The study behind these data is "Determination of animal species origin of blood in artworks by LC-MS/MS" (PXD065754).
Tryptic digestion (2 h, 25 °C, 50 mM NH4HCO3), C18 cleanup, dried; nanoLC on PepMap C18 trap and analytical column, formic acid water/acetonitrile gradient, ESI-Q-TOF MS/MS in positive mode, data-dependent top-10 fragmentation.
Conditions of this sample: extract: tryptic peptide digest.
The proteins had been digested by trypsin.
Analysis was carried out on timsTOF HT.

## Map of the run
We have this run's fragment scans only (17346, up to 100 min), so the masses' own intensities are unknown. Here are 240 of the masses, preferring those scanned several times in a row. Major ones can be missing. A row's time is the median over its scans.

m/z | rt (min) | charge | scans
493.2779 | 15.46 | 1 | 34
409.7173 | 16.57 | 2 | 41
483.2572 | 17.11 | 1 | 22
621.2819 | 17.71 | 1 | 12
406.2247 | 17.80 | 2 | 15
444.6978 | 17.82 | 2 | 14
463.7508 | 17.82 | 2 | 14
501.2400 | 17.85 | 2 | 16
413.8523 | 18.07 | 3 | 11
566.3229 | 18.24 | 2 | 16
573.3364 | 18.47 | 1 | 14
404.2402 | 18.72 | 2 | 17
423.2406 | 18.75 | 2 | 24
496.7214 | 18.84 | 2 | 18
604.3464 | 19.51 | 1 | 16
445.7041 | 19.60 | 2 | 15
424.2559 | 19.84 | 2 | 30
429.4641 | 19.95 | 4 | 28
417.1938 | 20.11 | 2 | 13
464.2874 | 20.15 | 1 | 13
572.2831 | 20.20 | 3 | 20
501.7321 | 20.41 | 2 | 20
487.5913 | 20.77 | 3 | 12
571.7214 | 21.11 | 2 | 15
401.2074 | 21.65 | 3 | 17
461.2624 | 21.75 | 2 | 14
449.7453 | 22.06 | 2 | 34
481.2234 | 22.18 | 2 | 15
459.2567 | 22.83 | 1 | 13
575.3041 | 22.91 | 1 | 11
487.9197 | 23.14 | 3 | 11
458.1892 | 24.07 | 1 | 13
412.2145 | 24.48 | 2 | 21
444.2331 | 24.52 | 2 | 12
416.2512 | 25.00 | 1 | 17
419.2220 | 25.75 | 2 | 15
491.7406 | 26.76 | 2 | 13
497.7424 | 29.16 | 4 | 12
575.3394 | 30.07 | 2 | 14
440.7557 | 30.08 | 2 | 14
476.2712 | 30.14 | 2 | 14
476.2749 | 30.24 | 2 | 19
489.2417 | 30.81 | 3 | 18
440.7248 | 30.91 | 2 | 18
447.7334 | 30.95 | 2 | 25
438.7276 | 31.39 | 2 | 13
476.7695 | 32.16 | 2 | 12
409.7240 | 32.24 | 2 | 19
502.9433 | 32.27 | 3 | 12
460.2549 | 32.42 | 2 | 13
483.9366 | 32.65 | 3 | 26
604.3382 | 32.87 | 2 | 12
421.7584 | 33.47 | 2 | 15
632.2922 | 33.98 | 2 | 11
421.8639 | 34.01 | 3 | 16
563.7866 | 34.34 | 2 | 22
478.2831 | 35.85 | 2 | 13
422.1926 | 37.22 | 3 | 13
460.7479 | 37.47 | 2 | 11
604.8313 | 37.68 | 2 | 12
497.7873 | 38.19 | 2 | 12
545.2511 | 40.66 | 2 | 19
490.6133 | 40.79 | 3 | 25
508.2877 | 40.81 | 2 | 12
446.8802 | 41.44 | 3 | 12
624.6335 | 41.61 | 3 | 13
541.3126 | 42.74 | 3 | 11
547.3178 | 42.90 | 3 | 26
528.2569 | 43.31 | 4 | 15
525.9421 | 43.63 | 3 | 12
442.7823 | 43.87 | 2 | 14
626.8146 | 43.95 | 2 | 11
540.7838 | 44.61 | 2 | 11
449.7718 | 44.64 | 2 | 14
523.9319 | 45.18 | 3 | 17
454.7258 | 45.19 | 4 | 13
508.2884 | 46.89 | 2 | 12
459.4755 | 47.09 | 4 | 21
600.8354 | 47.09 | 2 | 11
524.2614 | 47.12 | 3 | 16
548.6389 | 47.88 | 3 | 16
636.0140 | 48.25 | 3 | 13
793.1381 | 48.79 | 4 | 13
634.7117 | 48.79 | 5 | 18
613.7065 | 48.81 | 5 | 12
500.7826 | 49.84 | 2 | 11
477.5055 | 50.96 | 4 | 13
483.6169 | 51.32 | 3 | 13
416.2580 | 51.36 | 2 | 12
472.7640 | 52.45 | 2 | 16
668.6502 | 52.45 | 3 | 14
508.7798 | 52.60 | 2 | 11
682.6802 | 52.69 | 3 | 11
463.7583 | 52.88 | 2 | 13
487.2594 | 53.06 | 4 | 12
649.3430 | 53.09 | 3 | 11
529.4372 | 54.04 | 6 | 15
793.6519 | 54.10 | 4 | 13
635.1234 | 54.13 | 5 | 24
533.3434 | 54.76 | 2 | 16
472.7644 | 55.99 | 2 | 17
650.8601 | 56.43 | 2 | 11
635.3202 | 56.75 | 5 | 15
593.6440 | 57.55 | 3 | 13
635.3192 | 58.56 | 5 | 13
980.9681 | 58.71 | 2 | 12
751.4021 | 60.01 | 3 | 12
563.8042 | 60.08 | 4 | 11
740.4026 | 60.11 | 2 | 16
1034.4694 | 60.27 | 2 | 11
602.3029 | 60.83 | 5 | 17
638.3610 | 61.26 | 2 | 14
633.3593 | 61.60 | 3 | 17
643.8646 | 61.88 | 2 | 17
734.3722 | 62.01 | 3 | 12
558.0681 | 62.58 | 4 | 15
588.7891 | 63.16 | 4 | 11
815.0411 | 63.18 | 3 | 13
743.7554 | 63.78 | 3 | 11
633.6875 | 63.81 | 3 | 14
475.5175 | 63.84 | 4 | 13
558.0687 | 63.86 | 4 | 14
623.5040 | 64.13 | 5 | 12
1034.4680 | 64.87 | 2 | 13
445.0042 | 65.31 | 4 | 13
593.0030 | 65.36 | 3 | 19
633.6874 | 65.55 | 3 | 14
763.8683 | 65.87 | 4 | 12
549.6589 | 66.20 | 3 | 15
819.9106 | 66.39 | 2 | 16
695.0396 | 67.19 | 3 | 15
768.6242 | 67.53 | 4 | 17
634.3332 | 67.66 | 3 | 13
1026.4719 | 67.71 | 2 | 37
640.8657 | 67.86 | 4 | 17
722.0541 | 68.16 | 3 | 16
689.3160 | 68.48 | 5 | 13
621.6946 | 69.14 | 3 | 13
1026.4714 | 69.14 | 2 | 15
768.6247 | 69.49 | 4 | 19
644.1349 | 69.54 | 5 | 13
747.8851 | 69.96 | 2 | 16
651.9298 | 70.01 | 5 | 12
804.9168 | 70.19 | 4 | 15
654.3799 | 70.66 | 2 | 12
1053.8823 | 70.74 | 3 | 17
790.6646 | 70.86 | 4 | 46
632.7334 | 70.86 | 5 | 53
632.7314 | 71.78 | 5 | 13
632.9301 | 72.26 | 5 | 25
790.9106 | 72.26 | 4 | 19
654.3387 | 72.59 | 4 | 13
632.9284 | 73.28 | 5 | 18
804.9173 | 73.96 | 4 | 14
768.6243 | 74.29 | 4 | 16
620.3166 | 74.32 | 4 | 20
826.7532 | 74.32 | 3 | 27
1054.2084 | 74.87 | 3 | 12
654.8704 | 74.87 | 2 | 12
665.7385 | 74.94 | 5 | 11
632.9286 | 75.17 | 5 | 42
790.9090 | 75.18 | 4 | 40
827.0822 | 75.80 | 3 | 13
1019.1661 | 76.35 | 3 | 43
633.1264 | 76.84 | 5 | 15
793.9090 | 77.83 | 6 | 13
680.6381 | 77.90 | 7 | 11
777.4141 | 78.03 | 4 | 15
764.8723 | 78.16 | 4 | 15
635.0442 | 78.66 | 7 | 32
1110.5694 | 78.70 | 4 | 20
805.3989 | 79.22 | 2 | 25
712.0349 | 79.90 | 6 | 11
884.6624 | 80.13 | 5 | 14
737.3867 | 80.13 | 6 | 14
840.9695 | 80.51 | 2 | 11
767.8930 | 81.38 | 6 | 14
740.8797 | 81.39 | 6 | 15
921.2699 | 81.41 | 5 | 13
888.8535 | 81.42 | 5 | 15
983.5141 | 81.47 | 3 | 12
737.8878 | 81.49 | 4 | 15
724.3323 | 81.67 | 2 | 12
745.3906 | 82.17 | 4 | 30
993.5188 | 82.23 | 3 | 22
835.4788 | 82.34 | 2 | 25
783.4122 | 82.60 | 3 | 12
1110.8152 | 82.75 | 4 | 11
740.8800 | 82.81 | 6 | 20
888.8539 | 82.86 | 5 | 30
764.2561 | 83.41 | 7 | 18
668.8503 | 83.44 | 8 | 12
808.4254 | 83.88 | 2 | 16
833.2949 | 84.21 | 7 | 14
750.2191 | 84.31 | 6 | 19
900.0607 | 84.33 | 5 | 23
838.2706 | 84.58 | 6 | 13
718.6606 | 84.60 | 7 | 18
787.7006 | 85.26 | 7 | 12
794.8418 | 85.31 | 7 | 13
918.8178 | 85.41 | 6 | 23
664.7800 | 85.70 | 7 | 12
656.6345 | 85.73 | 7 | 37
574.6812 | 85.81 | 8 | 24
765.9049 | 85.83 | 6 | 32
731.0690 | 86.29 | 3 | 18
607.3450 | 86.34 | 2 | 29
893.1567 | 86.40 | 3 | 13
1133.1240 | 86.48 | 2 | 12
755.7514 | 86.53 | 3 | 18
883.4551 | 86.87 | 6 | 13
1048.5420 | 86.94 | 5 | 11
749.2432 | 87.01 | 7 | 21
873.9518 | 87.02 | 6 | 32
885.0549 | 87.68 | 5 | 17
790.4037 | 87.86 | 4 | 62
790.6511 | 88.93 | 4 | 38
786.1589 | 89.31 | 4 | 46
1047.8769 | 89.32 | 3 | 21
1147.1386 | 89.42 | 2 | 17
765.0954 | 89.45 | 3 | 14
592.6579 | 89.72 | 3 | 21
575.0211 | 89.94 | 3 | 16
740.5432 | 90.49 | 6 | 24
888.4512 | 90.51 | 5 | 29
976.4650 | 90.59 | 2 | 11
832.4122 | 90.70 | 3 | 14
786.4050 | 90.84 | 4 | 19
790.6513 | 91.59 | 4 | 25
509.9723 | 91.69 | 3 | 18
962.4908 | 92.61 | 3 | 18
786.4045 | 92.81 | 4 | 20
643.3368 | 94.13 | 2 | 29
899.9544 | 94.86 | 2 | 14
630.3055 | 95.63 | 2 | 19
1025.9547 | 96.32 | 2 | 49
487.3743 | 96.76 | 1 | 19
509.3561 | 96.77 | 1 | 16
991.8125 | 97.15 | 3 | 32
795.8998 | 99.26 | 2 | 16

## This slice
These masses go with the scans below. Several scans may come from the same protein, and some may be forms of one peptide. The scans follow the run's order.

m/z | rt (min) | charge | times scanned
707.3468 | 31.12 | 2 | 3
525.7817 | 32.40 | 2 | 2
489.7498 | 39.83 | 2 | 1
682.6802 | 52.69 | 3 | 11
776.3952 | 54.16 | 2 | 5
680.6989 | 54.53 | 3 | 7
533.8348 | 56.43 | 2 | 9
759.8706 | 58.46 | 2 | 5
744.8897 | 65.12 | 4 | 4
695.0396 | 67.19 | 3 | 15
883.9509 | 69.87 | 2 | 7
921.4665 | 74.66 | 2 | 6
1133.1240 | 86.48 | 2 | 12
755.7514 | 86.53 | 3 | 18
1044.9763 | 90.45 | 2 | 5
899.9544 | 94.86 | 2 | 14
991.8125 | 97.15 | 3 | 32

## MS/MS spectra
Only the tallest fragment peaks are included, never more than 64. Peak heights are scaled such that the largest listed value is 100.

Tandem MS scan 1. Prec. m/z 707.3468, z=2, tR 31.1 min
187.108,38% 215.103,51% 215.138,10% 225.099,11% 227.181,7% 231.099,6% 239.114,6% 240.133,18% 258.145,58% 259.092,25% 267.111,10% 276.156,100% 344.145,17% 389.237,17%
Annotated peaks: {"a2": 187.108, "b2": 215.103, "int. HS": 225.099, "int. EE-CO": 231.099, "y2-H2O": 258.145, "int. EE": 259.092, "y2": 276.156, "b3": 344.145, "y3": 389.237}
ID: DVEEHSASGILEK
Match confidence: favoured, 75%
Other candidates: none found
From: Anion exchange protein (SLC4A1, A0ABI7ZBZ1), if the peptide is right

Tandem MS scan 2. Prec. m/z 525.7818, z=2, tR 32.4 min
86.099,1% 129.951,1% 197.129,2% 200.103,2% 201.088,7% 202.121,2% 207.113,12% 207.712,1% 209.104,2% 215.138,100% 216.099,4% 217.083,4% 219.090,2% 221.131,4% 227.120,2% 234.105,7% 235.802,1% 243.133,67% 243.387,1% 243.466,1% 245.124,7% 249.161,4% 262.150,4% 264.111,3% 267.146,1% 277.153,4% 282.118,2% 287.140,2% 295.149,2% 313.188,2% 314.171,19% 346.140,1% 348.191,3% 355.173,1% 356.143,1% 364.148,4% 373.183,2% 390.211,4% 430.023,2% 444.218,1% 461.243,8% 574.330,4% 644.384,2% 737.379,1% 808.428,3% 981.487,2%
Annotated peaks: {"imm L/I": 86.099, "int. AQ": 200.103, "int. EA": 201.088, "a2": 215.138, "int. QS": 216.099, "b2": 243.133, "y2-NH3": 245.124, "int. YL-CO": 249.161, "y2": 262.150, "int. YL": 277.153, "int. LAQ": 313.188, "b3": 314.171, "int. EAY-H2O": 346.140, "int. AYL": 348.191, "int. EAY": 364.148, "y3-NH3": 373.183, "y3": 390.211, "y4-NH3": 444.218, "y4": 461.243, "y5": 574.330, "y6": 737.379, "y7": 808.428}
ID: IEAYLAQSR
Match confidence: secure, 99%
Other candidates: none found
From: Anion exchange protein (SLC4A1, A0ABI7ZBZ1)

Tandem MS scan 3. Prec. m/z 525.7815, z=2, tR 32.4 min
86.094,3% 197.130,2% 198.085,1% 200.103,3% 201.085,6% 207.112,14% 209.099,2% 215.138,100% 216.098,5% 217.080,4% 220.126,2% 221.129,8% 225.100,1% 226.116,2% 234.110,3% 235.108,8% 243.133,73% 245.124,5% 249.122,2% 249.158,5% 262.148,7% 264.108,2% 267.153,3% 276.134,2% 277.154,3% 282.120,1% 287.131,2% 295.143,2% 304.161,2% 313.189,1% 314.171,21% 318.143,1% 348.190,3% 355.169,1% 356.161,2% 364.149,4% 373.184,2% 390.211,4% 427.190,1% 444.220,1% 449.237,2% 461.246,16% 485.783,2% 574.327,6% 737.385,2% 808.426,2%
Same precursor as scan 2 and at about the same time. Shared peaks include that scan's b2, b3, y2, y3, y4, y5, y6 and y7.
Annotated peaks: {"imm L/I": 86.094, "int. QS-H2O": 198.085, "int. AQ": 200.103, "int. EA": 201.085, "int. AY-CO": 207.112, "a2": 215.138, "int. QS": 216.098, "int. AY": 235.108, "b2": 243.133, "y2-NH3": 245.124, "int. YL-CO": 249.158, "y2": 262.148, "int. YL": 277.154, "int. AQS": 287.131, "b3": 314.171, "int. AYL": 348.190, "int. EAY": 364.149, "y3-NH3": 373.184, "y3": 390.211, "y4-NH3": 444.220, "y4": 461.246, "y5": 574.327, "y6": 737.385, "y7": 808.426}
ID: IEAYLAQSR
Match confidence: secure, 99%
Other candidates: none found
From: Anion exchange protein (SLC4A1, A0ABI7ZBZ1)

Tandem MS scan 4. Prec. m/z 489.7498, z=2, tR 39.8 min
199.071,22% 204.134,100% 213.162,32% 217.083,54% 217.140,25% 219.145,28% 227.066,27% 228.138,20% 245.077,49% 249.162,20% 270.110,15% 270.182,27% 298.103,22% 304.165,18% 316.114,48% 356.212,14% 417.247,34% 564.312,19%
Annotated peaks: {"a2": 217.083, "b2-H2O": 227.066, "b2": 245.077, "b3-H2O": 298.103, "y2": 304.165, "b3": 316.114, "y3": 417.247, "y4": 564.312}
ID: EDAVFLER
Match confidence: secure, 99%
Other candidates: none found
From: Transglutaminase-like domain-containing protein (EPB42, A0ABI7ZGA9)

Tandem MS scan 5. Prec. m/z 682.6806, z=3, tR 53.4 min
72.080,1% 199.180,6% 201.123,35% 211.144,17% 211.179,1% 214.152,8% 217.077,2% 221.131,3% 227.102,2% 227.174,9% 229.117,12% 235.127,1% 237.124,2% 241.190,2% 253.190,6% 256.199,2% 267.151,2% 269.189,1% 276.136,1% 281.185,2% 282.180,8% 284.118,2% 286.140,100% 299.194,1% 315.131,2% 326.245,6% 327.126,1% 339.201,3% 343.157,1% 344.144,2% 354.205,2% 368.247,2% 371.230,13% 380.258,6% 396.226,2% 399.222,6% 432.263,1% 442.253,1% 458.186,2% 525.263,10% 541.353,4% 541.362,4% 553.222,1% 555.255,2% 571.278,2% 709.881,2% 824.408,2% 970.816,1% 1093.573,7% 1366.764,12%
Annotated peaks: {"imm V": 72.080, "b3": 286.140, "int. DLN[Deamidated]": 344.144, "a4": 371.230, "b4": 399.222, "y4": 541.353, "int. PGGPED": 553.222, "b6": 571.278, "y13^2": 709.881, "y16^2": 824.408, "y10": 1093.573}
ID: GLDLN[Deamidated]GGPEVPGGPEDPLRR
Match confidence: outside chance, 35%
Other candidates: none found
From: Anion exchange protein (SLC4A1, A0ABI7ZBZ1), if the peptide is right

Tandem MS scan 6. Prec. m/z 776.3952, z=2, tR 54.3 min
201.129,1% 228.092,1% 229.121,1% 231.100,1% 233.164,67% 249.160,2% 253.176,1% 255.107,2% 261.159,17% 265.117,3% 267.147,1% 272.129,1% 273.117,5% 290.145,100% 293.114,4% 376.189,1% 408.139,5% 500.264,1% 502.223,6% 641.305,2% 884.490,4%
Annotated peaks: {"a2": 233.164, "b2": 261.159, "int. YE-CO": 265.117, "y2-NH3": 273.117, "y2": 290.145, "int. YE": 293.114, "int. YED": 408.139, "y8^2": 500.264, "y4": 502.223, "y5-NH3": 641.305, "y7": 884.490}
ID: FIYEDLIRPDDR
Match confidence: probable, 90%
Other candidates: none found
From: Anion exchange protein (SLC4A1, A0ABI7ZBZ1)

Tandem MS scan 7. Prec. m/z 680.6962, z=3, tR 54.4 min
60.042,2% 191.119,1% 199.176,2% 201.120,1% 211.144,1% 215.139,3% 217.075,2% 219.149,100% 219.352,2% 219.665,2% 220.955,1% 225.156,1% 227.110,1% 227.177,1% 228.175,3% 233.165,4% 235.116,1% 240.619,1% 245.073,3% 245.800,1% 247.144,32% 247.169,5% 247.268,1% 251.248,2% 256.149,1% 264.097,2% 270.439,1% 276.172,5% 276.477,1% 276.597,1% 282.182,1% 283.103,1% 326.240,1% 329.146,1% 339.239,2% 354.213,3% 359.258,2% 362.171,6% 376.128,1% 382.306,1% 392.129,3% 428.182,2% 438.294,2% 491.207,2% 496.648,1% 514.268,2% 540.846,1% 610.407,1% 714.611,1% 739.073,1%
Annotated peaks: -
ID: unassigned

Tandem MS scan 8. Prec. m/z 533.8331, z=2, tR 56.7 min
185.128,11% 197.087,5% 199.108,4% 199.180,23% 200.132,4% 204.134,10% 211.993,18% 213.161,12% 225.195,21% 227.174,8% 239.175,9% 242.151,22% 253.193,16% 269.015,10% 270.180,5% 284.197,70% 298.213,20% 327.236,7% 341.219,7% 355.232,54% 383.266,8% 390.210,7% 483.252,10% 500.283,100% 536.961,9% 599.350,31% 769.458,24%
Annotated peaks: {"b2": 185.128, "int. LL-CO": 199.180, "int. LV": 213.161, "int. LL": 227.174, "int. GLV": 270.180, "int. LLG": 284.197, "b3": 298.213, "a4": 327.236, "b4": 355.232, "int. LGLV": 383.266, "y4-NH3": 483.252, "y4": 500.283, "y5": 599.350, "y7": 769.458}
ID: ALLGLVPVQ[Deamidated]R
Match confidence: probable, 95%
Other candidates: none found
From: Anion exchange protein (SLC4A1, A0ABI7ZBZ1)

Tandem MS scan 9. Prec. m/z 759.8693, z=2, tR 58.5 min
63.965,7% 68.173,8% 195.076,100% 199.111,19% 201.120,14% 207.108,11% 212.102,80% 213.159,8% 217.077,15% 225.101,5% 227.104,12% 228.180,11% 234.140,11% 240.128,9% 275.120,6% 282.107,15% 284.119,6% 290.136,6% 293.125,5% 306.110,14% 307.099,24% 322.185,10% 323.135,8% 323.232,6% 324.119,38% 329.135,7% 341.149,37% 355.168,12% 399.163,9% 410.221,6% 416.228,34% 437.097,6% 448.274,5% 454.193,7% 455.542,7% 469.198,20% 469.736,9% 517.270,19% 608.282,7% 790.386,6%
Annotated peaks: {"b2-NH3": 195.076, "b2": 212.102, "int. PE": 227.104, "b3-H2O": 323.135, "b3-NH3": 324.119, "b3": 341.149, "y4": 416.228, "b5": 469.198, "y5": 517.270, "y7": 790.386}
ID: NPEGALFSWTPSGR
Match confidence: probable, 90%
Other candidates: none found
From: IgA constant region (A0A291NGS7)

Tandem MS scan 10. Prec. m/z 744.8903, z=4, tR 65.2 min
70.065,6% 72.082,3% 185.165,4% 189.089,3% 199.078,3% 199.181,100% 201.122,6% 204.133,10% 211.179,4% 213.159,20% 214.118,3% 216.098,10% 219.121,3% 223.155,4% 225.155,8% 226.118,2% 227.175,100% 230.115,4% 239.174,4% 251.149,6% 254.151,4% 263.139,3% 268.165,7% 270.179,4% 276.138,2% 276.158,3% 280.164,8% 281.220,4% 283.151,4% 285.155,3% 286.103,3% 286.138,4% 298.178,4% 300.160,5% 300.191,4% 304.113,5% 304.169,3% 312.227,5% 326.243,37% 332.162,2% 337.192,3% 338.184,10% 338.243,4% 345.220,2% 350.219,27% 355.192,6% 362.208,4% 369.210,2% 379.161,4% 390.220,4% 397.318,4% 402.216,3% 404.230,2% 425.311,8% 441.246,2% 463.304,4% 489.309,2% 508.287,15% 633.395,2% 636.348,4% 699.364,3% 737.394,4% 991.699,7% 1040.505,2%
Annotated peaks: {"imm P": 70.065, "imm V": 72.082, "a2": 185.165, "b2": 213.159, "y2": 338.184, "b3": 350.219, "b4": 463.304, "y4": 508.287, "y5": 636.348, "y6": 737.394, "y9": 1040.505}
ID: LVHLGLPAMEHQFPLGPVTSDTQGLYR
Match confidence: probable, 90%
Other candidates: none found
From: Ig-like domain-containing protein (A1BG, A0ABI8APP3)

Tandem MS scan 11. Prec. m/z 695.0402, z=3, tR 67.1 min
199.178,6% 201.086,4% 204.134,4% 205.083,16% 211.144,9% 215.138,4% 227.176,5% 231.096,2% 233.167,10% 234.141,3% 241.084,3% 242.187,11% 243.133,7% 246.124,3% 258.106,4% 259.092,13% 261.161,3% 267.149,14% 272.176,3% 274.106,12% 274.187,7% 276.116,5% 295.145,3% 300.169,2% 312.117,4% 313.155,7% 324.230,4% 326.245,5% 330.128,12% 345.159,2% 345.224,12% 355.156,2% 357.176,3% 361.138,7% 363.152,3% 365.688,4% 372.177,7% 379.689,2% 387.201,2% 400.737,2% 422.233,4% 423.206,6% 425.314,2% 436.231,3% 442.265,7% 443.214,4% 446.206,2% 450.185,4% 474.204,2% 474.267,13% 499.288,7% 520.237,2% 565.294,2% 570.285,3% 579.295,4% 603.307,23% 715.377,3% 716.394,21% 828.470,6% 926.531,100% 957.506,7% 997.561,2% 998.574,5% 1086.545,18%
Annotated peaks: {"int. LL-CO": 199.178, "int. EA": 201.086, "int. PL": 211.144, "int. LE-CO": 215.138, "int. LL": 227.176, "int. EE-CO": 231.096, "int. EE-H2O": 241.084, "b2": 242.187, "int. LE": 243.133, "int. EE": 259.092, "int. WL-CO": 272.176, "y2": 274.187, "int. WL": 300.169, "int. EEA-H2O": 312.117, "int. PLL": 324.230, "int. EEA": 330.128, "y3": 345.224, "int. LEE": 372.177, "int. SWL": 387.201, "b4": 442.265, "int. LEEA": 443.214, "y4": 474.267, "y9^2": 499.288, "b10-H2O^2": 570.285, "b10^2": 579.295, "y5": 603.307, "b6": 715.377, "y6": 716.394, "b7": 828.470, "y8": 926.531, "b8": 957.506, "y9": 997.561, "b9": 1086.545}
ID: LKEASWLEEAPLLEEAVR
Match confidence: secure, 99%
Other candidates: none found
From: Anion exchange protein (SLC4A1, A0ABI7ZBZ1)

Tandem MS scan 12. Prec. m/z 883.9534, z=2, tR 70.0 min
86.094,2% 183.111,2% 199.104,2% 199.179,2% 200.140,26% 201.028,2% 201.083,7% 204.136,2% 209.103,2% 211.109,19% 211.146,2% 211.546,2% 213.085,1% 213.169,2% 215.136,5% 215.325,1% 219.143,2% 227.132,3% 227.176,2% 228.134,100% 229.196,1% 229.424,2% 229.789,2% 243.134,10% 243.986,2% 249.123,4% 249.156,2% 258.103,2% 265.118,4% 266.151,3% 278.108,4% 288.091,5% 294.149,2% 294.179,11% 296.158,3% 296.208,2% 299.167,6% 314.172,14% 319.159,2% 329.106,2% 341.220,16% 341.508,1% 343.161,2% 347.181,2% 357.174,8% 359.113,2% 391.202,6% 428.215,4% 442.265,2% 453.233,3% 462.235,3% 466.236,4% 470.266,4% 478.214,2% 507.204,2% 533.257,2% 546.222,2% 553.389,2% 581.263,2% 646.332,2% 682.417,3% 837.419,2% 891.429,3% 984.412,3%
Annotated peaks: {"imm L/I": 86.094, "a2": 200.140, "b2-NH3": 211.109, "b2": 228.134, "int. LE": 243.134, "y2": 294.179, "int. LEA": 314.172, "b3": 341.220, "y3-H2O": 391.202, "int. NLEA": 428.215, "b4-NH3": 453.233, "int. AINY": 462.235, "y4": 466.236, "b4": 470.266, "y5": 581.263}
ID: LNLEAINYLAADGDFK
Match confidence: probable, 90%
Other candidates: none found
From: Galectin (LGALS1, A0ABI8A288)

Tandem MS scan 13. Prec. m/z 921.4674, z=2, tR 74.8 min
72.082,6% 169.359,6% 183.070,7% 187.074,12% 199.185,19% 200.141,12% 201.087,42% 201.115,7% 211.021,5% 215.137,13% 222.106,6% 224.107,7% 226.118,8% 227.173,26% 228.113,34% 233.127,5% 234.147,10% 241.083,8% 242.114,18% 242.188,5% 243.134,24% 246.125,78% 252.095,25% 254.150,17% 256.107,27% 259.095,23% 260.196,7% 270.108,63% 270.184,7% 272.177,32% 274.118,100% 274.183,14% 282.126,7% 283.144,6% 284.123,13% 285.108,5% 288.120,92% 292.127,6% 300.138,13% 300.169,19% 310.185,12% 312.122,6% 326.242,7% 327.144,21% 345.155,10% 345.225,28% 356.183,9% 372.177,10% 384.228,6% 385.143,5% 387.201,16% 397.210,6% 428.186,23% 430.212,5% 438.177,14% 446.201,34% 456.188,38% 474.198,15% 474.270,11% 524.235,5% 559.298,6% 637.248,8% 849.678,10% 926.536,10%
Against scan 11, this peptide measures about 241.18 Da lighter. The peaks in common include scan 11's y2, y3, y4 and y8. Shifted by that mass: that scan's b4 to 201.087 (b2 here), b6 to 474.198 (b4 here).
Annotated peaks: {"imm V": 72.082, "b2": 201.087, "b3-H2O": 270.108, "y2": 274.183, "b3": 288.120, "int. ASW-H2O": 327.144, "int. ASW": 345.155, "y3": 345.225, "int. LEE": 372.177, "int. SWL": 387.201, "a4": 446.201, "b4-H2O": 456.188, "b4": 474.198, "y4": 474.270, "y8": 926.536}
ID: EASWLEEAPLLEEAVR
Match confidence: probable, 90%
Other candidates: none found
From: Anion exchange protein (SLC4A1, A0ABI7ZBZ1)

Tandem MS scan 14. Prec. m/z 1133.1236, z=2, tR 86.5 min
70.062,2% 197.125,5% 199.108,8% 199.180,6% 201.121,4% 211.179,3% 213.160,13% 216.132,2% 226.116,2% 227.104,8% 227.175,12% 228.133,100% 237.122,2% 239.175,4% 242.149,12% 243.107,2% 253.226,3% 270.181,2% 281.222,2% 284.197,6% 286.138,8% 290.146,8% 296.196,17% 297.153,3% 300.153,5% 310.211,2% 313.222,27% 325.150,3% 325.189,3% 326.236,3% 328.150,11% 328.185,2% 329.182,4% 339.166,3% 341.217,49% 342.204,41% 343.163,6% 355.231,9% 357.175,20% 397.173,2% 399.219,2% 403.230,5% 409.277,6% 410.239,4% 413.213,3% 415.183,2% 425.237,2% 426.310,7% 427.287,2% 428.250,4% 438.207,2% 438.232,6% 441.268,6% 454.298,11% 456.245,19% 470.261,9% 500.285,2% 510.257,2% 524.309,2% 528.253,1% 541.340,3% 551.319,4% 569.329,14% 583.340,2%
Annotated peaks: {"b3": 228.133, "int. LAG": 242.149, "int. AVL": 284.197, "y2": 290.146, "a4": 313.222, "int. PET": 328.150, "int. SLAG": 329.182, "b4": 341.217, "int. LLD": 342.204, "int. QLL": 355.231, "y3": 403.230, "int. VANQ": 413.213, "int. PETS": 415.183, "a5": 426.310, "int. VLLD": 441.268, "b5": 454.298, "int. QLLD": 470.261, "b6-H2O": 551.319, "b6": 569.329}
ID: GAVLLDLPETSLAGVANQLLDR
Match confidence: probable, 90%
Other candidates: none found
From: Anion exchange protein (SLC4A1, A0ABI7ZBZ1)

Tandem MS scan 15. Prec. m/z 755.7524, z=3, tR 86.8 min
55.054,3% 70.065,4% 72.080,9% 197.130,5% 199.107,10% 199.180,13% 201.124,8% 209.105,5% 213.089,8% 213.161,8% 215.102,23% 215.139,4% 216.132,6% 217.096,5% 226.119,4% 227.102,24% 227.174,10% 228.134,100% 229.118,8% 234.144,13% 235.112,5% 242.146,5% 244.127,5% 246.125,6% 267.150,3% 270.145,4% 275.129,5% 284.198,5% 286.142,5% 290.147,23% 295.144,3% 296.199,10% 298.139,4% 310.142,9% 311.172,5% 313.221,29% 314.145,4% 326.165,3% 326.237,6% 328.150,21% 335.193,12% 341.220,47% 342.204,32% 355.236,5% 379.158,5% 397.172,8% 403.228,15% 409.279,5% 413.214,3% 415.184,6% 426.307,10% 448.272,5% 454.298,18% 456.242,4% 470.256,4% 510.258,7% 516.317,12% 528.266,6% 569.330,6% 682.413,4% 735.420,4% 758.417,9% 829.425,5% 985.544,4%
Same neutral mass as scan 14, at another charge and at about the same time. The peaks in common include scan 14's b3, b4, b5, b6, y2 and y3.
Annotated peaks: {"imm P": 70.065, "imm V": 72.080, "b3": 228.134, "int. AVL": 284.198, "y2": 290.147, "int. PET-H2O": 310.142, "a4": 313.221, "int. ANQ": 314.145, "int. PET": 328.150, "b4": 341.220, "int. LLD": 342.204, "int. QLL": 355.236, "y3": 403.228, "int. VANQ": 413.214, "int. PETS": 415.184, "a5": 426.307, "b5": 454.298, "y4": 516.317, "int. PETSL": 528.266, "b6": 569.330, "b7": 682.413, "y6": 758.417, "y9": 985.544}
ID: GAVLLDLPETSLAGVANQLLDR
Match confidence: probable, 90%
Other candidates: none found
From: Anion exchange protein (SLC4A1, A0ABI7ZBZ1)

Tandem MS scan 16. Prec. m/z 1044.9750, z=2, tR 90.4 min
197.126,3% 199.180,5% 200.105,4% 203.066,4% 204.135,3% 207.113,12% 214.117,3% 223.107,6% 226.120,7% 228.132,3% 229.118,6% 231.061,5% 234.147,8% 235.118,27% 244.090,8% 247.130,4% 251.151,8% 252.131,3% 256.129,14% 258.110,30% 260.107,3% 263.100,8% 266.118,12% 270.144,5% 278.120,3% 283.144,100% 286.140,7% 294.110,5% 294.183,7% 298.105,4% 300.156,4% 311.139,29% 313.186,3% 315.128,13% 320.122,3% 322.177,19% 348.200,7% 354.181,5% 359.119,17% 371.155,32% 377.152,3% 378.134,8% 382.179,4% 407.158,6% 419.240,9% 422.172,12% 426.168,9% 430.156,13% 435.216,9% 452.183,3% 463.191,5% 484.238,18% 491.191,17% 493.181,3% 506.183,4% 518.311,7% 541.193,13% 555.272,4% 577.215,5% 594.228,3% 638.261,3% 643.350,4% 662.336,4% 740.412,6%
Annotated peaks: {"y2": 223.107, "a2": 283.144, "b2": 311.139, "int. DQA": 315.128, "y3": 322.177, "int. DDQ": 359.119, "int. PHLA": 419.240, "b3": 426.168, "int. DDQA": 430.156, "int. PHLAV": 518.311, "b4": 541.193, "y6": 643.350, "y7": 740.412}
ID: YFDDQAFWEFPHLAVGF
Match confidence: probable, 90%
Other candidates: none found
From: Ammonium transporter AmtB-like domain-containing protein (RHBG, A0ABI8ADJ4)

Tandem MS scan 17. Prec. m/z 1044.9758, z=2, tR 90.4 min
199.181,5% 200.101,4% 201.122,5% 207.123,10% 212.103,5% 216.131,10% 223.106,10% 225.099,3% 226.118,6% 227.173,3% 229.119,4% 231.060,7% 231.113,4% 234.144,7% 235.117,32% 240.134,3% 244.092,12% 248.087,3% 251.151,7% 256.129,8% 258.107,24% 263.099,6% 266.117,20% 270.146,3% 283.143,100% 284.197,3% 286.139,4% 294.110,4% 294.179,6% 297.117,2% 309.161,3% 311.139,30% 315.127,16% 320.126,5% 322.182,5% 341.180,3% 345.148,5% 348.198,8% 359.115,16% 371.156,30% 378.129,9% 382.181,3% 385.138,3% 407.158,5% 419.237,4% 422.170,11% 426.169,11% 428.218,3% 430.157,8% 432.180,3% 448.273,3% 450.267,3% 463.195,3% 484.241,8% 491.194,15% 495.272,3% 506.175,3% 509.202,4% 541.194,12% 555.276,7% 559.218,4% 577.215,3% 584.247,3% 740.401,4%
The same precursor as scan 16 and at about the same time. The peaks in common include that scan's b2, b3, b4, y2, y3 and y7.
Annotated peaks: {"y2": 223.106, "a2": 283.143, "int. LAV": 284.197, "b2": 311.139, "y3": 322.182, "int. FDD": 378.129, "int. PHLA": 419.237, "b3": 426.169, "int. DDQA": 430.157, "int. FWE": 463.195, "int. FPHL": 495.272, "b4": 541.194, "y7": 740.401}
ID: YFDDQAFWEFPHLAVGF
Match confidence: probable, 90%
Other candidates: none found
From: Ammonium transporter AmtB-like domain-containing protein (RHBG, A0ABI8ADJ4)

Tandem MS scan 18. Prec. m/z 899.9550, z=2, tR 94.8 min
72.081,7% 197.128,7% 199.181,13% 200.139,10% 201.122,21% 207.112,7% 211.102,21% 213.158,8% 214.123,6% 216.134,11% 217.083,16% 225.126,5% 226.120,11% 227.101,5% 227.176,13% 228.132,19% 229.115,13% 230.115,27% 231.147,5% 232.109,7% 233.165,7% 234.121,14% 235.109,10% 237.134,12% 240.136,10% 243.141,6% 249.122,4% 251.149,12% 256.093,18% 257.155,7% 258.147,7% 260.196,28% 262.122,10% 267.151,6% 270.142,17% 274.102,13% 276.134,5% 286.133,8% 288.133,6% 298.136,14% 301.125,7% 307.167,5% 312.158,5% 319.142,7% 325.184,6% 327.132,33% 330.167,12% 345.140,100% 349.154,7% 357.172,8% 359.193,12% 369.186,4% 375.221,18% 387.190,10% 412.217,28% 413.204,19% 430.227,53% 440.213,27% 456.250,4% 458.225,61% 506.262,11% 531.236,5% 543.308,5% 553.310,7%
Annotated peaks: {"b3": 230.115, "int. GTD-H2O": 256.093, "y2": 260.196, "int. GTD": 274.102, "int. TDL-H2O": 312.158, "b4-H2O": 327.132, "int. TDL": 330.167, "b4": 345.140, "y3": 375.221, "int. GTDL": 387.190, "a5": 430.227, "b5-H2O": 440.213, "b5": 458.225, "y4": 506.262}
ID: AGTDLLNFLSNFMDLK
Match confidence: probable, 90%
Other candidates: none found
From: Apolipoprotein A-II (APOA2, E2RAK7, Canis lupus)

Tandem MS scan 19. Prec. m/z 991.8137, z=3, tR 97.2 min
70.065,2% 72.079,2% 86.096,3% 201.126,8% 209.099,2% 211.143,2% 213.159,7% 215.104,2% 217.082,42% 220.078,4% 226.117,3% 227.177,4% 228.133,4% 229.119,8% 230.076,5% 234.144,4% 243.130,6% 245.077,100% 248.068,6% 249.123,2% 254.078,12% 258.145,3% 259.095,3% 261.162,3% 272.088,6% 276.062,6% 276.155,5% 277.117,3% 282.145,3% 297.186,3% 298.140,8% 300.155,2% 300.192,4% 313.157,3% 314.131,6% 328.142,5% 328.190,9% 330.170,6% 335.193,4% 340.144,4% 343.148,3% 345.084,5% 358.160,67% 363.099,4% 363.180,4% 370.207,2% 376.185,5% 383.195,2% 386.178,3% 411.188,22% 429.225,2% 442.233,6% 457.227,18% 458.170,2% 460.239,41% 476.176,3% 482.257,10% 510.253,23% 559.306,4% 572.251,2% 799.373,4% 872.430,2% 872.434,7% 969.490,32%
Annotated peaks: {"imm P": 70.065, "imm V": 72.079, "imm L/I": 86.096, "int. LP": 211.143, "int. LV": 213.159, "int. VD": 215.104, "a2": 217.082, "int. NL": 228.133, "int. LD": 229.119, "int. DN": 230.076, "b2": 245.077, "int. C[Carbamidomethyl]S": 248.068, "int. EF-CO": 249.123, "y2-H2O": 258.145, "int. DC[Carbamidomethyl]": 276.062, "y2": 276.155, "int. EF": 277.117, "int. PPS": 282.145, "int. SLV": 300.192, "int. PSE": 314.131, "a3": 330.170, "b3-H2O": 340.144, "b3": 358.160, "int. FLD": 376.185, "int. PPSE": 411.188, "y4-H2O": 442.233, "b4": 457.227, "y4": 460.239, "int. PPSEV": 510.253, "y5": 559.306, "b5": 572.251, "b7": 799.373, "y8": 872.434, "y9": 969.490}
ID: DELVDNLEEFLDC[Carbamidomethyl]SLVLPPSEVPSEK
Match confidence: probable, 90%
Other candidates: none found
From: Anion exchange protein (SLC4A1, A0ABI7ZBZ1)

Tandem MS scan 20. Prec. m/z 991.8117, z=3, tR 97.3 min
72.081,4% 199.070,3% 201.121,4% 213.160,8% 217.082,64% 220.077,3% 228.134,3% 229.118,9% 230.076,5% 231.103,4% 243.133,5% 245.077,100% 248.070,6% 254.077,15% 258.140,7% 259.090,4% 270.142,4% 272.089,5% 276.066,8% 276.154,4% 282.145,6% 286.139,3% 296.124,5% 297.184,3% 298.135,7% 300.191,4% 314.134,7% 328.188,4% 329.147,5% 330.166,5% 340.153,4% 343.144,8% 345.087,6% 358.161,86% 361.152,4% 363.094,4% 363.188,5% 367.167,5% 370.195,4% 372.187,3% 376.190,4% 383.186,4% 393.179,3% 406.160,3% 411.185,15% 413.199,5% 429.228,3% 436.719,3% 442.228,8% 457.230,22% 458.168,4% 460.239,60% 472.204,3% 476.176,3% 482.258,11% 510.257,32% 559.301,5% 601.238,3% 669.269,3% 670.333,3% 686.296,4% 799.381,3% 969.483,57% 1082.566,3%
The same precursor as scan 19 and at about the same time. Recurring here: scan 19's b2, b3, b4, b7, y2, y4, y5 and y9.
Annotated peaks: {"imm V": 72.081, "int. SL": 201.121, "int. LV": 213.160, "a2": 217.082, "int. NL": 228.134, "int. LD": 229.118, "int. DN": 230.076, "int. EL": 243.133, "b2": 245.077, "int. C[Carbamidomethyl]S": 248.070, "y2-H2O": 258.140, "int. EE": 259.090, "int. DC[Carbamidomethyl]": 276.066, "y2": 276.154, "int. PPS": 282.145, "int. PSE-H2O": 296.124, "int. SLV": 300.191, "int. PSE": 314.134, "int. LVD": 328.188, "int. VDN": 329.147, "a3": 330.166, "b3-H2O": 340.153, "int. C[Carbamidomethyl]SL-H2O": 343.144, "int. DC[Carbamidomethyl]S-H2O": 345.087, "b3": 358.161, "int. C[Carbamidomethyl]SL": 361.152, "int. DC[Carbamidomethyl]S": 363.094, "y3": 363.188, "int. EEF": 406.160, "int. PPSE": 411.185, "int. PSEV": 413.199, "y8^2": 436.719, "y4-H2O": 442.228, "b4": 457.230, "y4": 460.239, "int. DNLE": 472.204, "int. LDC[Carbamidomethyl]S": 476.176, "int. PPSEV": 510.257, "y5": 559.301, "b6-NH3": 669.269, "y6-H2O": 670.333, "b6": 686.296, "b7": 799.381, "y9": 969.483, "y10": 1082.566}
ID: DELVDNLEEFLDC[Carbamidomethyl]SLVLPPSEVPSEK
Match confidence: probable, 90%
Other candidates: none found
From: Anion exchange protein (SLC4A1, A0ABI7ZBZ1)

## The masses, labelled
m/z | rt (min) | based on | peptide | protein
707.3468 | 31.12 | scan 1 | DVEEHSASGILEK (uncertain) | SLC4A1, if the peptide is right
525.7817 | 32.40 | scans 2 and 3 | IEAYLAQSR | SLC4A1
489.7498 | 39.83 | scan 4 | EDAVFLER | EPB42
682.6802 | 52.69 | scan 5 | GLDLN[Deamidated]GGPEVPGGPEDPLRR (only a guess) | SLC4A1, if the peptide is right
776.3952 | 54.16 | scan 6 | FIYEDLIRPDDR | SLC4A1
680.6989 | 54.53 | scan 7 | unknown | -
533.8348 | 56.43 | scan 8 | ALLGLVPVQ[Deamidated]R | SLC4A1
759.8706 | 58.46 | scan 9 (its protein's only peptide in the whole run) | NPEGALFSWTPSGR | IgA constant region (A0A291NGS7) (rests on one peptide)
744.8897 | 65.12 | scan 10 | LVHLGLPAMEHQFPLGPVTSDTQGLYR | A1BG
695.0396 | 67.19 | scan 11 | LKEASWLEEAPLLEEAVR | SLC4A1
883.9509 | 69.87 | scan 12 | LNLEAINYLAADGDFK | LGALS1
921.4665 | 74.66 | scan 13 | EASWLEEAPLLEEAVR | SLC4A1
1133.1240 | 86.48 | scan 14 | GAVLLDLPETSLAGVANQLLDR | SLC4A1
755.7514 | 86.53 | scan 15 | GAVLLDLPETSLAGVANQLLDR | SLC4A1
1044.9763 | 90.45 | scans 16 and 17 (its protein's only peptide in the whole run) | YFDDQAFWEFPHLAVGF | RHBG (rests on one peptide)
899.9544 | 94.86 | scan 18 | AGTDLLNFLSNFMDLK | APOA2
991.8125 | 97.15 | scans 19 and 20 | DELVDNLEEFLDC[Carbamidomethyl]SLVLPPSEVPSEK | SLC4A1

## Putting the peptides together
- Scans 2, 3, 6, 8, 11, 13, 14, 15, 19 and 20: 7 peptides of Anion exchange protein (SLC4A1, A0ABI7ZBZ1). These scans cover residues 153-186, 284-301 and 340-384 of its 960 residues. Scans 1 and 5 may belong here too.